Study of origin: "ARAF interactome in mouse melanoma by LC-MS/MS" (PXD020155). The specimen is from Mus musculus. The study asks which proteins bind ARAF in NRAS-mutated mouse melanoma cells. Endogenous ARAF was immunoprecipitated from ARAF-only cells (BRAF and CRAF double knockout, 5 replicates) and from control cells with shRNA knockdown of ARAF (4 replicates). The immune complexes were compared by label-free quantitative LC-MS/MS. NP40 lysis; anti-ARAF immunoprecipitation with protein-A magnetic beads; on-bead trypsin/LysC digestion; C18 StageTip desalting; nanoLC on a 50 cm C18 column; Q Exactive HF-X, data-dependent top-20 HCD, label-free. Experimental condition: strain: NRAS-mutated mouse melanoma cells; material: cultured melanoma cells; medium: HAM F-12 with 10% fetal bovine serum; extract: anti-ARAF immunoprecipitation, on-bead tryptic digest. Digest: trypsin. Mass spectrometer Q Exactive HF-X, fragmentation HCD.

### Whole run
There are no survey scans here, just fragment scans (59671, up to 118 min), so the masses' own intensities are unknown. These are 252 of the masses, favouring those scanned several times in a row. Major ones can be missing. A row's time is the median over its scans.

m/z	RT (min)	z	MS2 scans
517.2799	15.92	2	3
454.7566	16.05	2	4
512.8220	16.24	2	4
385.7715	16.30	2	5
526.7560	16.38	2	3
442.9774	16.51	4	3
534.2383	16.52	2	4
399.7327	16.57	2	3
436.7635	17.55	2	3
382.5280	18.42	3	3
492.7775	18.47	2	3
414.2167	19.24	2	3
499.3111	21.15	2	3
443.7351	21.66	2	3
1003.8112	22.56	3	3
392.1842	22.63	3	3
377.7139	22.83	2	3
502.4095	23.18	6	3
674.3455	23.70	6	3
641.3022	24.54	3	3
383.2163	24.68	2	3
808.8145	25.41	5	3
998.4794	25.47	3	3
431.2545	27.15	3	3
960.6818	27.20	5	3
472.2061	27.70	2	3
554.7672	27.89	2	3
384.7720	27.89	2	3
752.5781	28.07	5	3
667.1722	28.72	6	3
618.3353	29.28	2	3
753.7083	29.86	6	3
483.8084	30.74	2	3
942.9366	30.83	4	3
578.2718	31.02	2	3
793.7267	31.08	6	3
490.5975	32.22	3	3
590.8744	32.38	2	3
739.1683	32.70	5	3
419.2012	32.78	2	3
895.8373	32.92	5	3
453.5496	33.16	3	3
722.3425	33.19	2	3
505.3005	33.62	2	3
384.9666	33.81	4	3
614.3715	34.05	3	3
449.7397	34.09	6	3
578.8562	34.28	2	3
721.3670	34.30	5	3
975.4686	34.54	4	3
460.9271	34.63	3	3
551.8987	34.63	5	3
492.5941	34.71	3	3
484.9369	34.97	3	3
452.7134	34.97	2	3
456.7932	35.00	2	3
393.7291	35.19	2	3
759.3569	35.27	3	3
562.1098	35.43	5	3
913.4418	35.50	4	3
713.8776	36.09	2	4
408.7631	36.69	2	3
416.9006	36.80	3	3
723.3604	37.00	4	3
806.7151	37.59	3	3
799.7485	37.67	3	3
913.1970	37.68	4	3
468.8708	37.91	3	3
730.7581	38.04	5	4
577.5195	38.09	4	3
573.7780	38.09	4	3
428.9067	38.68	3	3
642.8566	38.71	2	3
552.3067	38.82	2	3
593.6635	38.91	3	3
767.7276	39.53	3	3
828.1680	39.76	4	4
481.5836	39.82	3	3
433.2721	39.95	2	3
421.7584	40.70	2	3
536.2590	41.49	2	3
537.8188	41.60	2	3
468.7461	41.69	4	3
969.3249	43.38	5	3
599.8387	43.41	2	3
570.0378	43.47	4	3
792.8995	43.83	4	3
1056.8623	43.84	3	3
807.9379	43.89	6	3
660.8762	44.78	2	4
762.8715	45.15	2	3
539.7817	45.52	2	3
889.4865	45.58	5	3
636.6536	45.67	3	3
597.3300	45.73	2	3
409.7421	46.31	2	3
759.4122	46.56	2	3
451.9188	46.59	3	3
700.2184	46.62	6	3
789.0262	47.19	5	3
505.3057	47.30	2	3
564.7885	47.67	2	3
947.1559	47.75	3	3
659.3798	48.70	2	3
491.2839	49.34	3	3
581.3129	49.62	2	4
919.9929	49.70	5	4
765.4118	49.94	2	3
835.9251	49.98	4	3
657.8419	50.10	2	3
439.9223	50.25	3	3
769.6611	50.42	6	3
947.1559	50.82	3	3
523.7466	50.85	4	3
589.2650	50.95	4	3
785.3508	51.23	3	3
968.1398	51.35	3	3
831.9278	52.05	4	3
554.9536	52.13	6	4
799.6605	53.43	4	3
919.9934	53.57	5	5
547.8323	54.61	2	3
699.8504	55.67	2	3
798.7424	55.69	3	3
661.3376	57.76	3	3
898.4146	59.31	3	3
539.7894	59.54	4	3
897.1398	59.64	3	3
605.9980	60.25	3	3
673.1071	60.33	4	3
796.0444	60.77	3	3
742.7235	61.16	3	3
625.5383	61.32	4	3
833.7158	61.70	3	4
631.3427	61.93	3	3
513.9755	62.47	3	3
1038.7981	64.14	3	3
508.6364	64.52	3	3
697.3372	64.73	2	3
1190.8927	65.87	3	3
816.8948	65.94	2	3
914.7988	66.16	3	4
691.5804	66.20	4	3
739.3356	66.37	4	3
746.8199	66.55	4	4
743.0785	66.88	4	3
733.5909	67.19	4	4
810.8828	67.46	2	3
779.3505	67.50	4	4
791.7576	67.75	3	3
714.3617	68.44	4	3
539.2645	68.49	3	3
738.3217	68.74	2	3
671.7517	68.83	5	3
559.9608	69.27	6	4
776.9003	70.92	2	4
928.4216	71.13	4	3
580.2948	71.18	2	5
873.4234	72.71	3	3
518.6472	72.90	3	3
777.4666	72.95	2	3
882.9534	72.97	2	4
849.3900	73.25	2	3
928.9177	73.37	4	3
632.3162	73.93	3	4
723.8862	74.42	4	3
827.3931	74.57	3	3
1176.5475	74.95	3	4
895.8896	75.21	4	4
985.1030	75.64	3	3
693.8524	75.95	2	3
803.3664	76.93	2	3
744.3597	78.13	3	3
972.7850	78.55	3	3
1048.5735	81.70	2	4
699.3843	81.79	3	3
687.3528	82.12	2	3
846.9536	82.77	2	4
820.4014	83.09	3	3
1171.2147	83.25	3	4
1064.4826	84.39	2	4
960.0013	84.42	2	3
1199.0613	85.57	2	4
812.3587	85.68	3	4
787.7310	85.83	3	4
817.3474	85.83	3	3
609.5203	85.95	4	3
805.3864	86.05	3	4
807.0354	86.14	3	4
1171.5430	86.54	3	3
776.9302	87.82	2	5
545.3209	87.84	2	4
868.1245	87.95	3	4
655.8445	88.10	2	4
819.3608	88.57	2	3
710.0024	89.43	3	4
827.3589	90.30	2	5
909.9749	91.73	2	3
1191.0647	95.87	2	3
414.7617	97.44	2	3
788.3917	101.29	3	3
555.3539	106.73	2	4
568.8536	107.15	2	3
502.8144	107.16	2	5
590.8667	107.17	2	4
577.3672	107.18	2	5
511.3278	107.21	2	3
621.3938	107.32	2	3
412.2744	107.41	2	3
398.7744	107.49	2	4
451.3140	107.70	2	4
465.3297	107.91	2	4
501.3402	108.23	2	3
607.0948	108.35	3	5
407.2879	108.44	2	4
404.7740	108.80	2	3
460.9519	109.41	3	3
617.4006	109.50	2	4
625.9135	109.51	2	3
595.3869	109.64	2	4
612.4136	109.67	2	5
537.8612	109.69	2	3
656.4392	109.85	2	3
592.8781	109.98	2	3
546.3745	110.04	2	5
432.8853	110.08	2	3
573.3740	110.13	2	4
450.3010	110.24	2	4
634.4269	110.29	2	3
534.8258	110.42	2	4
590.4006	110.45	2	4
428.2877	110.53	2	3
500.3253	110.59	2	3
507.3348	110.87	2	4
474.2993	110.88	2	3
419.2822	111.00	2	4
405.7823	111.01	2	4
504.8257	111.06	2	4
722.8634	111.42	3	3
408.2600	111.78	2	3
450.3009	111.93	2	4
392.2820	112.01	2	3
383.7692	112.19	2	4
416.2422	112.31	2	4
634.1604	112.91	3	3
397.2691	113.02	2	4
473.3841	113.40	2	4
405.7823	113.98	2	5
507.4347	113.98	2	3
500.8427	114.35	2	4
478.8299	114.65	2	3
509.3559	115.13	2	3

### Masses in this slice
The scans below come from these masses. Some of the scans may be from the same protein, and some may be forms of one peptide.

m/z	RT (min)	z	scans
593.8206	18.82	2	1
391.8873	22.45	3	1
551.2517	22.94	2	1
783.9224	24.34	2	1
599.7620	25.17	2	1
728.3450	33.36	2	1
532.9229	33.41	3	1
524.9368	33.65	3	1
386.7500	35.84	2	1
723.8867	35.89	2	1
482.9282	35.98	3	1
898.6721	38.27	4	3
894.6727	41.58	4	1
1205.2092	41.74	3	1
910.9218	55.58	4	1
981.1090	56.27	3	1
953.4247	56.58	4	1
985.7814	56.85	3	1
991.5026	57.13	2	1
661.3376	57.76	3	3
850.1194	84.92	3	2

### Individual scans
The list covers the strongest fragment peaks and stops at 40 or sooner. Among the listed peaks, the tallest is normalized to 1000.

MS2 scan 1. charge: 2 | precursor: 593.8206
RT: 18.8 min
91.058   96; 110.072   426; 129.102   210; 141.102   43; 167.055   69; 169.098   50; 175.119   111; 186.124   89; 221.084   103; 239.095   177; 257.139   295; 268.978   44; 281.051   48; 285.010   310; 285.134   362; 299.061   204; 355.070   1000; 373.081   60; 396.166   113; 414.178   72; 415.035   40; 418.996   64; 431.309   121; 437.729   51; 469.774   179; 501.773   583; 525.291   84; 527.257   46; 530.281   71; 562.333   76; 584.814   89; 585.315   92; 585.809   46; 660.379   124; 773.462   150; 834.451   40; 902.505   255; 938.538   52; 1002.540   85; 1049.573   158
Match: HFELGGDKKR 99%
Peak labels: immonium H = 110.072, y1 = 175.119, a2 = 257.139, b2 = 285.134, b3-H2O = 396.166, b3 = 414.178, y3 = 431.309, y9^2 = 525.291, b4 = 527.257, parent-H2O^2 = 584.814, parent-H2O^2 iso1 = 585.315, y6 = 660.379, y7 = 773.462, y8 = 902.505, y9 = 1049.573

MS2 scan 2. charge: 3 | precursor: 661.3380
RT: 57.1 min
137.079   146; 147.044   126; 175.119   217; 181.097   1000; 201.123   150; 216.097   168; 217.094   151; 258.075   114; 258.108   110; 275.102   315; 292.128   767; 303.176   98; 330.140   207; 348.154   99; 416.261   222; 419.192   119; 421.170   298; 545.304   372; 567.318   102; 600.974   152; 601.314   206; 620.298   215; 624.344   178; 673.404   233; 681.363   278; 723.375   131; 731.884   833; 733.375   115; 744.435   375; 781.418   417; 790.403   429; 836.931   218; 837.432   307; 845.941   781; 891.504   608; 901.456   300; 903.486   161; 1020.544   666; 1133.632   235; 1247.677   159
Match: YQEVTNNLEFAKELQR 99%
Peak labels: y1 = 175.119, VT internal = 201.123, TN internal = 216.097, QE internal = 258.108, b2-NH3 = 275.102, b2 = 292.128, y2 = 303.176, TNN internal = 330.140, y3 = 416.261, b3 = 421.170, y4 = 545.304, y9^2 = 567.318, y10^2 = 624.344, y5 = 673.404, y11^2 = 681.363, y12-NH3^2 = 723.375, y12^2 = 731.884, y6 = 744.435, y13^2 = 781.418, y14-H2O^2 = 836.931, y14-NH3^2 = 837.432, y14^2 = 845.941, y7 = 891.504, y15-NH3^2 = 901.456, y8 = 1020.544, y9 = 1133.632, y10 = 1247.677
Likely co-fragmented peptide: EAFAIGLGGGSASGK, charge 2, m/z 661.34; its peaks: b3 = 348.154, b4 = 419.192, y8 = 620.298, y10 = 790.403, y11 = 903.486

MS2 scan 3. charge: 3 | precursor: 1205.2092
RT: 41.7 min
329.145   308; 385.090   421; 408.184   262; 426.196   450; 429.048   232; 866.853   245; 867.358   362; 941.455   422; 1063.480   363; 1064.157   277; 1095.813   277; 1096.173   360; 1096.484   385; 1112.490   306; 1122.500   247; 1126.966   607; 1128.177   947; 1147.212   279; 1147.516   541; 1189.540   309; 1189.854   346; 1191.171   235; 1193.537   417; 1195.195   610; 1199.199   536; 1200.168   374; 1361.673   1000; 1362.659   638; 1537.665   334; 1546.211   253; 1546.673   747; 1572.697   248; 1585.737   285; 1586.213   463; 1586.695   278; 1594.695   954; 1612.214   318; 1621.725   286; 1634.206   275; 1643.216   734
Match: SSGPPPPSGSSGSEAAAGAAAPASQHPATGTGAVQTEAMK plus a calcium ion in place of two protons (+37.947 Da), site not determined 40%; alternatively none of these 60%
Peak labels: b4 = 329.145, b5-H2O = 408.184, b5 = 426.196, y19^2 = 941.455, b26^2 = 1126.966, y37^3 = 1128.177, parent-H2O^3 = 1199.199, y14 = 1361.673, y34-NH3^2 = 1537.665, y34^2 = 1546.211, y35-H2O^2 = 1585.737, y35-NH3^2 = 1586.213, y35^2 = 1594.695, y36-H2O^2 = 1634.206, y36^2 = 1643.216

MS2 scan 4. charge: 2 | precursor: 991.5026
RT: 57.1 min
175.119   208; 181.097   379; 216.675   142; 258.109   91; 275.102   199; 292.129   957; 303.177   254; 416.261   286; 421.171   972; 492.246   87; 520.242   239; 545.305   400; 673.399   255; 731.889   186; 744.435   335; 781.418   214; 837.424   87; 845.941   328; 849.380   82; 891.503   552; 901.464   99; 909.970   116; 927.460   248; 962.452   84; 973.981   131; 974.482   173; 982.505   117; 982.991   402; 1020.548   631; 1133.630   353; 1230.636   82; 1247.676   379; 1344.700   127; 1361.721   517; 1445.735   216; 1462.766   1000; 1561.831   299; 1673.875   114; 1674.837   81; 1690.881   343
Same neutral mass as scan 2, at another charge and at about the same time. Shared peaks include scan 2's y6, y7, y8, y9, y10, y12^2, y13^2 and y14^2.
Match: YQEVTNNLEFAKELQR 99%
Peak labels: y1 = 175.119, QE internal = 258.109, b2-NH3 = 275.102, b2 = 292.129, y2 = 303.177, y3 = 416.261, b3 = 421.171, a4 = 492.246, b4 = 520.242, y4 = 545.305, y5 = 673.399, y12^2 = 731.889, y6 = 744.435, y13^2 = 781.418, y14-NH3^2 = 837.424, y14^2 = 845.941, b7 = 849.380, y7 = 891.503, y15-NH3^2 = 901.464, y15^2 = 909.970, b8 = 962.452, parent-H2O^2 = 982.505, parent-NH3^2 = 982.991, y8 = 1020.548, y9 = 1133.630, y10-NH3 = 1230.636, y10 = 1247.676, y11-NH3 = 1344.700, y11 = 1361.721, y12-NH3 = 1445.735, y12 = 1462.766, y13 = 1561.831, y14 = 1690.881

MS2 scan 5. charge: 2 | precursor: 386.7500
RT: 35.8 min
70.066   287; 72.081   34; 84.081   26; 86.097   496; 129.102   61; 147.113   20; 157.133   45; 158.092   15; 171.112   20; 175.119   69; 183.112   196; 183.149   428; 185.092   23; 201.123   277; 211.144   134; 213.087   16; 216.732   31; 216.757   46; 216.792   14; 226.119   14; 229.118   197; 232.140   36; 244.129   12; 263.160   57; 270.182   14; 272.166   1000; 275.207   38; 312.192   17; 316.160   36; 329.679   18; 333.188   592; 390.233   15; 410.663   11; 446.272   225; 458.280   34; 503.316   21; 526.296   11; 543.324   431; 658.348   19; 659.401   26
Match: LGVIDKK 90%
Peak labels: immonium V = 72.081, immonium K-NH3 = 84.081, immonium L/I = 86.097, y1-H2O = 129.102, y1 = 147.113, b2 = 171.112, b3 = 270.182, y2 = 275.207, y3 = 390.233, y4 = 503.316, y6 = 659.401

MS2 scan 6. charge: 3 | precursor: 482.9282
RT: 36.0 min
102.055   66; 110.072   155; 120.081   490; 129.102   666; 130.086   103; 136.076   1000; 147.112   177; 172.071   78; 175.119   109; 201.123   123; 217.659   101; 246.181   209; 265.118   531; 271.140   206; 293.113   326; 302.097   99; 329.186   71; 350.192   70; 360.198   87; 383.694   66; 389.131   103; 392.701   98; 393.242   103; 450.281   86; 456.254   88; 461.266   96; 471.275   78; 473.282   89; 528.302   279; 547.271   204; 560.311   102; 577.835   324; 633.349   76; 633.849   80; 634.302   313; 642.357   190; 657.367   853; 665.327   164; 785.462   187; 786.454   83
Match: YEVNGVKPSIGQR 99%
Peak labels: immonium E = 102.055, immonium Y = 136.076, NG internal = 172.071, y1 = 175.119, SI internal = 201.123, a2 = 265.118, VNG internal = 271.140, b2 = 293.113, y6^2 = 329.186, y3 = 360.198, y4-NH3 = 456.254, y9^2 = 471.275, y4 = 473.282, y10^2 = 528.302, y5 = 560.311, y11^2 = 577.835, y12-H2O^2 = 633.349, y12-NH3^2 = 633.849, y12^2 = 642.357, y6 = 657.367, y7 = 785.462

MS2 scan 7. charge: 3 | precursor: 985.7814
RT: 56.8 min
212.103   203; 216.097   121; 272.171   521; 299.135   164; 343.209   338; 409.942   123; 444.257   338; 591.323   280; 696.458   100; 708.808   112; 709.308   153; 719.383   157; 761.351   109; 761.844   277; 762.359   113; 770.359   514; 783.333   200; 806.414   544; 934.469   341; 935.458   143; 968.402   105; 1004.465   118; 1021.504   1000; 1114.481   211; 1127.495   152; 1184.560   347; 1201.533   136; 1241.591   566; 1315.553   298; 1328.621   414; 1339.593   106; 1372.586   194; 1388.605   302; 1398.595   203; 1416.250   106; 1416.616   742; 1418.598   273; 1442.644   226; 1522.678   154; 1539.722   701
Match: GGYDGYR(+14.02)PSFSNTPNSGYSQSQFTAPR 55%; alternatively GGYD(+14.02)GYRPSFSNTPNSGYSQSQFTAPR 30%; alternatively none of these 15%
Peak labels for the first candidate: PN internal = 212.103, NT internal = 216.097, y2 = 272.171, PNS internal = 299.135, y3 = 343.209, y4 = 444.257, y5 = 591.323, b13^2 = 708.808, b13^2 iso1 = 709.308, y6 = 719.383, y14-H2O^2 = 761.351, y14-NH3^2 = 761.844, y14^2 = 770.359, b7 = 783.333, y7 = 806.414, y8 = 934.469, y9-NH3 = 1004.465, y9 = 1021.504, b10 = 1114.481, y10 = 1184.560, b11 = 1201.533, y11 = 1241.591, b12 = 1315.553, y12 = 1328.621, y24^2 = 1339.593, b13-H2O = 1398.595, b13 = 1416.616, y13 = 1442.644, y14-NH3 = 1522.678, y14 = 1539.722

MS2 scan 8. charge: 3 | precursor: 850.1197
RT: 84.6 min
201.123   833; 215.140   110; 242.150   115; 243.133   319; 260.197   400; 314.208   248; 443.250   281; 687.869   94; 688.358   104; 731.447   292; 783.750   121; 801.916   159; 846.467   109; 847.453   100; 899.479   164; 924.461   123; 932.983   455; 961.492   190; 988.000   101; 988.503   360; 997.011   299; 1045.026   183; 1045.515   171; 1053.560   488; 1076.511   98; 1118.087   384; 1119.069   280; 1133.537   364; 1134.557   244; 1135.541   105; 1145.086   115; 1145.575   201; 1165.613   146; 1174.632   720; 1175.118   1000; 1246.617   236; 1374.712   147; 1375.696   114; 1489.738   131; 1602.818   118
Match: TVLELQYVLDKLGDDDVRTDLK 99%
Peak labels: b2 = 201.123, LE-CO internal = 215.140, LQ internal = 242.150, LE internal = 243.133, y2 = 260.197, b3 = 314.208, b4 = 443.250, y12^2 = 687.869, y6 = 731.447, y14^2 = 801.916, y7 = 846.467, b7 = 847.453, y16-NH3^2 = 924.461, y16^2 = 932.983, y8 = 961.492, y17-H2O^2 = 988.000, y17-NH3^2 = 988.503, y17^2 = 997.011, y18-NH3^2 = 1045.026, y18^2 = 1053.560, y9 = 1076.511, y19^2 = 1118.087, y10 = 1133.537, b20^2 = 1145.086, y20-H2O^2 = 1165.613, b10 = 1174.632, y11 = 1246.617, y12 = 1374.712, y13 = 1489.738, y14 = 1602.818

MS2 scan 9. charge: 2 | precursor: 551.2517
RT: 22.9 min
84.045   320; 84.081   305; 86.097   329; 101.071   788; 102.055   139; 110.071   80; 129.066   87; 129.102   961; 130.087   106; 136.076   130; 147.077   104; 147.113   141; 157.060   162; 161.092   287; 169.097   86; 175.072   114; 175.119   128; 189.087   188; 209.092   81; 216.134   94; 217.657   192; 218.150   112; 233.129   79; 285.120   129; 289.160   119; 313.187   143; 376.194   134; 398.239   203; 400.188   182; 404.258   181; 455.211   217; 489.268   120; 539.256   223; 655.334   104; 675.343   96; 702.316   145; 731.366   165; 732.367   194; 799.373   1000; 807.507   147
Match: SSQPYYNSR 99%
Peak labels: immonium Q-NH3 = 84.045, immonium Q = 101.071, immonium Y = 136.076, a2 = 147.077, b2-H2O = 157.060, b2 = 175.072, y1 = 175.119, b3-H2O = 285.120, y3 = 376.194, b4 = 400.188, y7-H2O^2 = 455.211, y4 = 539.256, y5 = 702.316, y6 = 799.373

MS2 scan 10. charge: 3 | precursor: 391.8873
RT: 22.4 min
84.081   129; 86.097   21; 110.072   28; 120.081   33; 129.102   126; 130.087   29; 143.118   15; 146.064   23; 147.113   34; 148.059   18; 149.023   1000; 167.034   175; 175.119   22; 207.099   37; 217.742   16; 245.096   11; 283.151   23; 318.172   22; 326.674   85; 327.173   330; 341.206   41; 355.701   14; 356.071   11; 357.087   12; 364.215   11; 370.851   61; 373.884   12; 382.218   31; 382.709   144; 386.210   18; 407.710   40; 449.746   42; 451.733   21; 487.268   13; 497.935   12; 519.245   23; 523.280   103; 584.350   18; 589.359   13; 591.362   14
Match: KFGNPGERLR 90%
Peak labels: immonium K-NH3 = 84.081, immonium L/I = 86.097, immonium F = 120.081, y1 = 175.119, y6-NH3^2 = 355.701, y6^2 = 364.215, parent-NH3^3 = 386.210, y8^2 = 449.746, y9^2 = 523.280

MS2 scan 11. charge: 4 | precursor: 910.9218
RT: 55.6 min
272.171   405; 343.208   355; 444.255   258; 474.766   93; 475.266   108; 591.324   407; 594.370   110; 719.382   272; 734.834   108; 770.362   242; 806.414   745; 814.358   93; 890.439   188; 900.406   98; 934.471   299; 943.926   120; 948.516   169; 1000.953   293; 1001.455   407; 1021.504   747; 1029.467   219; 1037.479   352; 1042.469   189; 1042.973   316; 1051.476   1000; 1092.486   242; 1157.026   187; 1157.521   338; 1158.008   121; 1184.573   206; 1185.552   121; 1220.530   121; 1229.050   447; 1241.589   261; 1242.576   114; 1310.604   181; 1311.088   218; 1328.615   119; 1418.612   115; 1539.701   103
Match: GPANGFRGGYDGYRPSFSNTPNSGYSQSQFTAPR 99%
Peak labels: y2 = 272.171, y3 = 343.208, y4 = 444.255, y5 = 591.324, y6 = 719.382, b14^2 = 734.834, y14^2 = 770.362, y7 = 806.414, b17^2 = 900.406, y8 = 934.471, b18^2 = 943.926, b19^2 = 1000.953, b19^2 iso1 = 1001.455, y9 = 1021.504, y19-H2O^2 = 1029.467, b20-H2O^2 = 1042.469, b20-H2O^2 iso1 = 1042.973, b20^2 = 1051.476, b11 = 1092.486, b22^2 = 1157.026, b22^2 iso1 = 1157.521, y10 = 1184.573, b24-NH3^2 = 1220.530, b24^2 = 1229.050, y11 = 1241.589, y12 = 1328.615

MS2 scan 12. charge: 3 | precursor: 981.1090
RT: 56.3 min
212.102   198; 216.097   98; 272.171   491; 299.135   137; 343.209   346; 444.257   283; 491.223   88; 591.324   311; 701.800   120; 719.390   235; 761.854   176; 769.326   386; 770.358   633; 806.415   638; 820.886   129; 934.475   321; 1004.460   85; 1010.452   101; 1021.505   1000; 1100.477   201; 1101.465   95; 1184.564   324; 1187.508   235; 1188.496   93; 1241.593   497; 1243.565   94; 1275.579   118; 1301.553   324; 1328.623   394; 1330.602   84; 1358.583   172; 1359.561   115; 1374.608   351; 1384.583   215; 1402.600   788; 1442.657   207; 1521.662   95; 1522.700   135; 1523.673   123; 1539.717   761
Relative to scan 11, the neutral mass is about 699.35 Da lighter. Shared peaks include that scan's y6, y7, y8, y9, y10, y11, y12 and y14^2. Shifted by that mass, divided by the ion's charge: that scan's b20^2 to 701.800 (b13^2 here).
Match: GGYDGYRPSFSNTPNSGYSQSQFTAPR 99%
Peak labels: PN internal = 212.102, NT internal = 216.097, y2 = 272.171, PNS internal = 299.135, y3 = 343.209, y4 = 444.257, QSQF internal = 491.223, y5 = 591.324, b13^2 = 701.800, y6 = 719.390, y14-NH3^2 = 761.854, b7 = 769.326, y14^2 = 770.358, y7 = 806.415, y15^2 = 820.886, y8 = 934.475, y9 = 1021.505, b10 = 1100.477, y10 = 1184.564, b11 = 1187.508, y11 = 1241.593, b12 = 1301.553, y12 = 1328.623, a13 = 1374.608, b13-H2O = 1384.583, b13 = 1402.600, y13 = 1442.657, y14-NH3 = 1522.700, y14 = 1539.717

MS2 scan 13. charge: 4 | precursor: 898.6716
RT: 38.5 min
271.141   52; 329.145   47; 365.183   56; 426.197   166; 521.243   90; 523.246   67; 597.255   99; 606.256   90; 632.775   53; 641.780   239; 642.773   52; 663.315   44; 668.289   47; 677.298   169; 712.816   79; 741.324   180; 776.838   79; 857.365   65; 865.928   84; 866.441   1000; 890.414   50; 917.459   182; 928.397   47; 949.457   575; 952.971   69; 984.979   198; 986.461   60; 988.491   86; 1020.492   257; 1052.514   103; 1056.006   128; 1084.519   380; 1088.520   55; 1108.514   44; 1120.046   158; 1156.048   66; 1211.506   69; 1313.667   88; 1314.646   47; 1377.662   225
Match: SSGPPPPSGSSGSEAAAGAAAPASQHPATGTGAVQTEAM(+15.99)K 90%
Peak labels: AAAG internal = 271.141, b4 = 329.145, y3 = 365.183, b5 = 426.197, PASQH internal = 521.243, b6 = 523.246, y19-CH4SO^2 = 917.459, y19^2 = 949.457, y20-CH4SO^2 = 952.971, y20^2 = 984.979, y21-CH4SO^2 = 988.491, y21^2 = 1020.492, y23-CH4SO^2 = 1052.514, y22^2 = 1056.006, y23^2 = 1084.519, y36^3 = 1088.520, y11 = 1108.514, y24^2 = 1120.046, b14 = 1211.506, y14-CH4SO = 1313.667, y14 = 1377.662

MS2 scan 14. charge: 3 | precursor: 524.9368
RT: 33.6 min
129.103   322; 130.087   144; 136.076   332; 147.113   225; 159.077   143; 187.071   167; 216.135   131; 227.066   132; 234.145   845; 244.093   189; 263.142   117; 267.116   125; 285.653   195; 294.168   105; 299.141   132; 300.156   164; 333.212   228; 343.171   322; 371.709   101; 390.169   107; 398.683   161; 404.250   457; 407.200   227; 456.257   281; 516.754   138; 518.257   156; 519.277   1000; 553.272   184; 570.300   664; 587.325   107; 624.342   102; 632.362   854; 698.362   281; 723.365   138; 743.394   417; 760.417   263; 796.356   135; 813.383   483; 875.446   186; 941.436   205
Match: GERLNQDQLDAVSK 99%
Peak labels: y1-H2O = 129.103, y1-NH3 = 130.087, y1 = 147.113, a2 = 159.077, b2 = 187.071, y2-H2O = 216.135, y2 = 234.145, QD internal = 244.093, b5^2 = 285.653, LDA internal = 300.156, y3 = 333.212, b3 = 343.171, y7-H2O^2 = 371.709, b7-NH3^2 = 398.683, y4 = 404.250, b7^2 = 407.200, b4 = 456.257, y5 = 519.277, b5-NH3 = 553.272, b5 = 570.300, y6 = 632.362, b6 = 698.362, y7-NH3 = 743.394, y7 = 760.417, b7-NH3 = 796.356, b7 = 813.383, y8 = 875.446, b8 = 941.436

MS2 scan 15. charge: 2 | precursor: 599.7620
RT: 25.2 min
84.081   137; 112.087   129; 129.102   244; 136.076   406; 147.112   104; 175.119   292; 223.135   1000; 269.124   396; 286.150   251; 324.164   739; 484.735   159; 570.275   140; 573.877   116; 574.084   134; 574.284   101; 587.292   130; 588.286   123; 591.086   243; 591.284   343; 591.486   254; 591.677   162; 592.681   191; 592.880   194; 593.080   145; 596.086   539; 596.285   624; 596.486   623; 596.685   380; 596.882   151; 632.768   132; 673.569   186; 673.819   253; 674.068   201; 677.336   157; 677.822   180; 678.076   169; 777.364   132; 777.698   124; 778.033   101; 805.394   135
Match: DDYQERMNK 80%; alternatively none of these 20%
Peak labels: immonium K-NH3 = 84.081, immonium R-NH3 = 112.087, y1-H2O = 129.102, immonium Y = 136.076, y1 = 147.112, y7^2 = 484.735, y5 = 677.336, y6 = 805.394

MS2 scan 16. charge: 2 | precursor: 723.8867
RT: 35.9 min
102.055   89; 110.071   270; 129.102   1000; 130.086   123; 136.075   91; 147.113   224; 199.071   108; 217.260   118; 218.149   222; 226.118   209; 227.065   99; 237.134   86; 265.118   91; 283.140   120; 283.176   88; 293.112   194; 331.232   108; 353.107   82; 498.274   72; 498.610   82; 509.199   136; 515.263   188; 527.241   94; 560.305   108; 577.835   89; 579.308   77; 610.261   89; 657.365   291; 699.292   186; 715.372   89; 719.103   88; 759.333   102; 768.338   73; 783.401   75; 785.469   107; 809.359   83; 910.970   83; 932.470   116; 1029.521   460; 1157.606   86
Same neutral mass as scan 6, in a different charge state and at about the same time. The peaks in common include scan 6's b2, y5, y6, y7 and y11^2.
Match: YEVNGVKPSIGQR 90%
Peak labels: immonium E = 102.055, immonium Y = 136.075, a2 = 265.118, b2 = 293.112, y5 = 560.305, y11^2 = 577.835, y6 = 657.365, parent-NH3^2 = 715.372, y7 = 785.469

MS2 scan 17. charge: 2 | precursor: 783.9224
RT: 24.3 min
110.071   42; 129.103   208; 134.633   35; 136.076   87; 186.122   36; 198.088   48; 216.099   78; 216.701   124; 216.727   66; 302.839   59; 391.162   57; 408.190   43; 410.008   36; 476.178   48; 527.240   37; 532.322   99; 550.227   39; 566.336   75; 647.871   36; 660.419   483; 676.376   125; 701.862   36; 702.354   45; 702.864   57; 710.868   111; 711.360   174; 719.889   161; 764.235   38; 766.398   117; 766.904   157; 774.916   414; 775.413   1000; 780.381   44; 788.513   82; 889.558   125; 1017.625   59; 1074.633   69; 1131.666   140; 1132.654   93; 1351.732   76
Match: QSGYGGQTKPIFRK 99%
Peak labels: y1-H2O = 129.103, immonium Y = 136.076, b2-H2O = 198.088, b2 = 216.099, b5-NH3 = 476.178, b6 = 550.227, y10^2 = 566.336, y11^2 = 647.871, y5 = 660.419, y12^2 = 676.376, b13-H2O^2 = 701.862, b13-NH3^2 = 702.354, b13^2 = 710.868, y13^2 = 719.889, parent-H2O^2 = 774.916, parent-NH3^2 = 775.413, y6 = 788.513, y7 = 889.558, y8 = 1017.625, y9 = 1074.633, y10 = 1131.666, y12 = 1351.732

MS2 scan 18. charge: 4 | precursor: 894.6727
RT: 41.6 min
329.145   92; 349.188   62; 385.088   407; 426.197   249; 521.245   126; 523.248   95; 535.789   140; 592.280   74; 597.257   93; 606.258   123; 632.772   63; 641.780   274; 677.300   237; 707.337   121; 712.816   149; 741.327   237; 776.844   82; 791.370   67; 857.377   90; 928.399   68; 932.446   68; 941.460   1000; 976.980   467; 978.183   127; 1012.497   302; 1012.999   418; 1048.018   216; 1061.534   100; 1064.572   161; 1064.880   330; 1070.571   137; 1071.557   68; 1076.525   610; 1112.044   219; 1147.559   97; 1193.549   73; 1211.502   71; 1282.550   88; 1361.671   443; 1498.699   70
Relative to scan 13, this peptide measures about 16.00 Da lighter. Shared peaks include scan 13's b4, b5, b6 and b14. Moved by the same mass, divided by the ion's charge: scan 13's y3 to 349.188, y14 to 1361.671, y19^2 to 941.460, y20^2 to 976.980, y21^2 to 1012.497.
Match: SSGPPPPSGSSGSEAAAGAAAPASQHPATGTGAVQTEAMK 90%
Peak labels: b4 = 329.145, y3 = 349.188, b5 = 426.197, PASQH internal = 521.245, b6 = 523.248, b8 = 707.337, y19-H2O^2 = 932.446, y19^2 = 941.460, y20^2 = 976.980, y21^2 = 1012.497, y21^2 iso1 = 1012.999, y22^2 = 1048.018, y23^2 = 1076.525, y24^2 = 1112.044, y25^2 = 1147.559, b14 = 1211.502, b15 = 1282.550, y14 = 1361.671

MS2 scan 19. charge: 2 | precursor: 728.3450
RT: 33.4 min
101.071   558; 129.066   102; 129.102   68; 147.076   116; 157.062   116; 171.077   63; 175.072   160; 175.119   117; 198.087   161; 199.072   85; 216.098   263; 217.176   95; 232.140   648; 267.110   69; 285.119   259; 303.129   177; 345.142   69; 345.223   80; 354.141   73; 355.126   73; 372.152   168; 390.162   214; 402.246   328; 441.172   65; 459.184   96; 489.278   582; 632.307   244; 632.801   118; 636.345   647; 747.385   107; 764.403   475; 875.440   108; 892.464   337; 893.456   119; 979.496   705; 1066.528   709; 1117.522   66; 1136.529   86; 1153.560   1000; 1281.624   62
Match: SSQSSSQQFSGIGR 99%
Peak labels: immonium Q = 101.071, a2 = 147.076, b2-H2O = 157.062, b2 = 175.072, y1 = 175.119, SQ-H2O internal = 198.087, SQ internal = 216.098, y2 = 232.140, b3-H2O = 285.119, b3 = 303.129, y3 = 345.223, b4-H2O = 372.152, b4 = 390.162, y4 = 402.246, b5-H2O = 459.184, y5 = 489.278, y12-H2O^2 = 632.307, y12-NH3^2 = 632.801, y6 = 636.345, y7-NH3 = 747.385, y7 = 764.403, y8-NH3 = 875.440, y8 = 892.464, y9 = 979.496, y10 = 1066.528, y11-NH3 = 1136.529, y11 = 1153.560, y12 = 1281.624

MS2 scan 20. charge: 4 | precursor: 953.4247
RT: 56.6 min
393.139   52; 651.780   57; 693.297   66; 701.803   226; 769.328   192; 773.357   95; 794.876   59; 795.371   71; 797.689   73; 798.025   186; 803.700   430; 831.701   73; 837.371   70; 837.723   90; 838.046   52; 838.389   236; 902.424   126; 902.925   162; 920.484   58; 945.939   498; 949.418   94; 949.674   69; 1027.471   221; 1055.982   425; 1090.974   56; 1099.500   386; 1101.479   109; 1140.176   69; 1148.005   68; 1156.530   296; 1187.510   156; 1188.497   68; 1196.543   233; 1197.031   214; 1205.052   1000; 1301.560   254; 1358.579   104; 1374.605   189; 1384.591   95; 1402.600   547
Relative to scan 12, the neutral mass is about 869.36 Da heavier. The peaks in common include that scan's b7, b11, b12, b13 and b13^2. Moved by the same mass, divided by the ion's charge: scan 12's y14^2 to 1205.052 (y21^2 here).
Match: GGYDGYRPSFSNTPNSGYSQSQFTAPRDYSGYQR 90%
Peak labels: b4 = 393.139, b13-NH3^2 = 693.297, b13^2 = 701.803, b7 = 769.328, y6 = 773.357, y13^2 = 794.876, y13^2 iso1 = 795.371, y21^3 = 803.700, y22^3 = 837.371, y14^2 = 838.389, y15^2 = 902.424, y15^2 iso1 = 902.925, y16^2 = 945.939, y17^2 = 1027.471, y18^2 = 1055.982, y19-NH3^2 = 1090.974, y19^2 = 1099.500, y30^3 = 1140.176, y20-NH3^2 = 1148.005, y20^2 = 1156.530, b11 = 1187.510, y21-NH3^2 = 1196.543, y21^2 = 1205.052, b12 = 1301.560, a13 = 1374.605, b13-H2O = 1384.591, b13 = 1402.600

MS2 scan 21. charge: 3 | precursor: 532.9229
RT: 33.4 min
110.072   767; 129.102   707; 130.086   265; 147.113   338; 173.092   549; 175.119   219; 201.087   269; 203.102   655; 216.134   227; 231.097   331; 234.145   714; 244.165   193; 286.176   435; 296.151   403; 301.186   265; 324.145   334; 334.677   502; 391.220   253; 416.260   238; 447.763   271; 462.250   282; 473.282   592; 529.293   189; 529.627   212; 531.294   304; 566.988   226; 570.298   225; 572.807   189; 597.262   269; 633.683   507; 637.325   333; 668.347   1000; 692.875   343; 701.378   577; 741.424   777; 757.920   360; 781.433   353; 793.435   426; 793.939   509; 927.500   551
Match: GERLNQDQLDAVSK, carrying an aluminium ion in place of three protons (+23.958 Da) at an undetermined site 40%; alternatively none of these 60%
Peak labels: y1-H2O = 129.102, y1-NH3 = 130.086, y1 = 147.113, y2-H2O = 216.134, y2 = 234.145, b5 = 570.298, b10^2 = 597.262

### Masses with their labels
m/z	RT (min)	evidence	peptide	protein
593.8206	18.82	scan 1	HFELGGDKKR	Rpl36a
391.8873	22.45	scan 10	KFGNPGERLR	Ddx17
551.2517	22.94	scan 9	SSQPYYNSR	Caprin1
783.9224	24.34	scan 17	QSGYGGQTKPIFRK	Rpl36a
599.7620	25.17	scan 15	DDYQERMNK (uncertain)	Caprin1, if the peptide is right
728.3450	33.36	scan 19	SSQSSSQQFSGIGR	Ddx17
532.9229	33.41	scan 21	GERLNQDQLDAVSK, carrying an aluminium ion in place of three protons (+23.958 Da) at an undetermined site (only a guess)	Caprin1, if the peptide is right
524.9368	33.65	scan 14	GERLNQDQLDAVSK	Caprin1
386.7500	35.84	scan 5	LGVIDKK	Caprin1 (or a close relative)
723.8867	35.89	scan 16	YEVNGVKPSIGQR	Bmp1
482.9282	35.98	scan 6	YEVNGVKPSIGQR	Bmp1
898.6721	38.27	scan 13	SSGPPPPSGSSGSEAAAGAAAPASQHPATGTGAVQTEAM(+15.99)K	Caprin1
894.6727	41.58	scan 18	SSGPPPPSGSSGSEAAAGAAAPASQHPATGTGAVQTEAMK	Caprin1
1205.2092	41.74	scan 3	SSGPPPPSGSSGSEAAAGAAAPASQHPATGTGAVQTEAMK with a calcium ion in place of two protons (+37.947 Da) (unlocalised) (only a guess)	Caprin1, if the peptide is right
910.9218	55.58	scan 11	GPANGFRGGYDGYRPSFSNTPNSGYSQSQFTAPR	Caprin1
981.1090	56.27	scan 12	GGYDGYRPSFSNTPNSGYSQSQFTAPR	Caprin1
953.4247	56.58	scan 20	GGYDGYRPSFSNTPNSGYSQSQFTAPRDYSGYQR	Caprin1
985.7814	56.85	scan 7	GGYDGYR(+14.02)PSFSNTPNSGYSQSQFTAPR (site uncertain)	Caprin1
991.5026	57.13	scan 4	YQEVTNNLEFAKELQR	Caprin1
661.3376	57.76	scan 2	YQEVTNNLEFAKELQR	Caprin1
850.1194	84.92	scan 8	TVLELQYVLDKLGDDDVRTDLK	Caprin1

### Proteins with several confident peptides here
- Scans 1 and 17: 2 peptides of Large ribosomal subunit protein eL42 (Rpl36a, P83882). These scans cover residues 45-58 and 90-99 of its 106 residues.
- Scans 2, 4, 5, 7, 8, 9, 11, 12, 13, 14, 18 and 20: 9 peptides of Caprin-1 (Caprin1, Q60865). These scans cover residues 14-53, 56-62, 83-112, 146-167, 598-606 and 625-665 of its 707 residues. 1 of the peptides could also come from a close relative. Scans 3, 15 and 21 may belong here too.
- Scans 10 and 19: 2 peptides of Probable ATP-dependent RNA helicase DDX17 (Ddx17, Q501J6). These scans cover residues 30-39 and 592-605 of its 650 residues.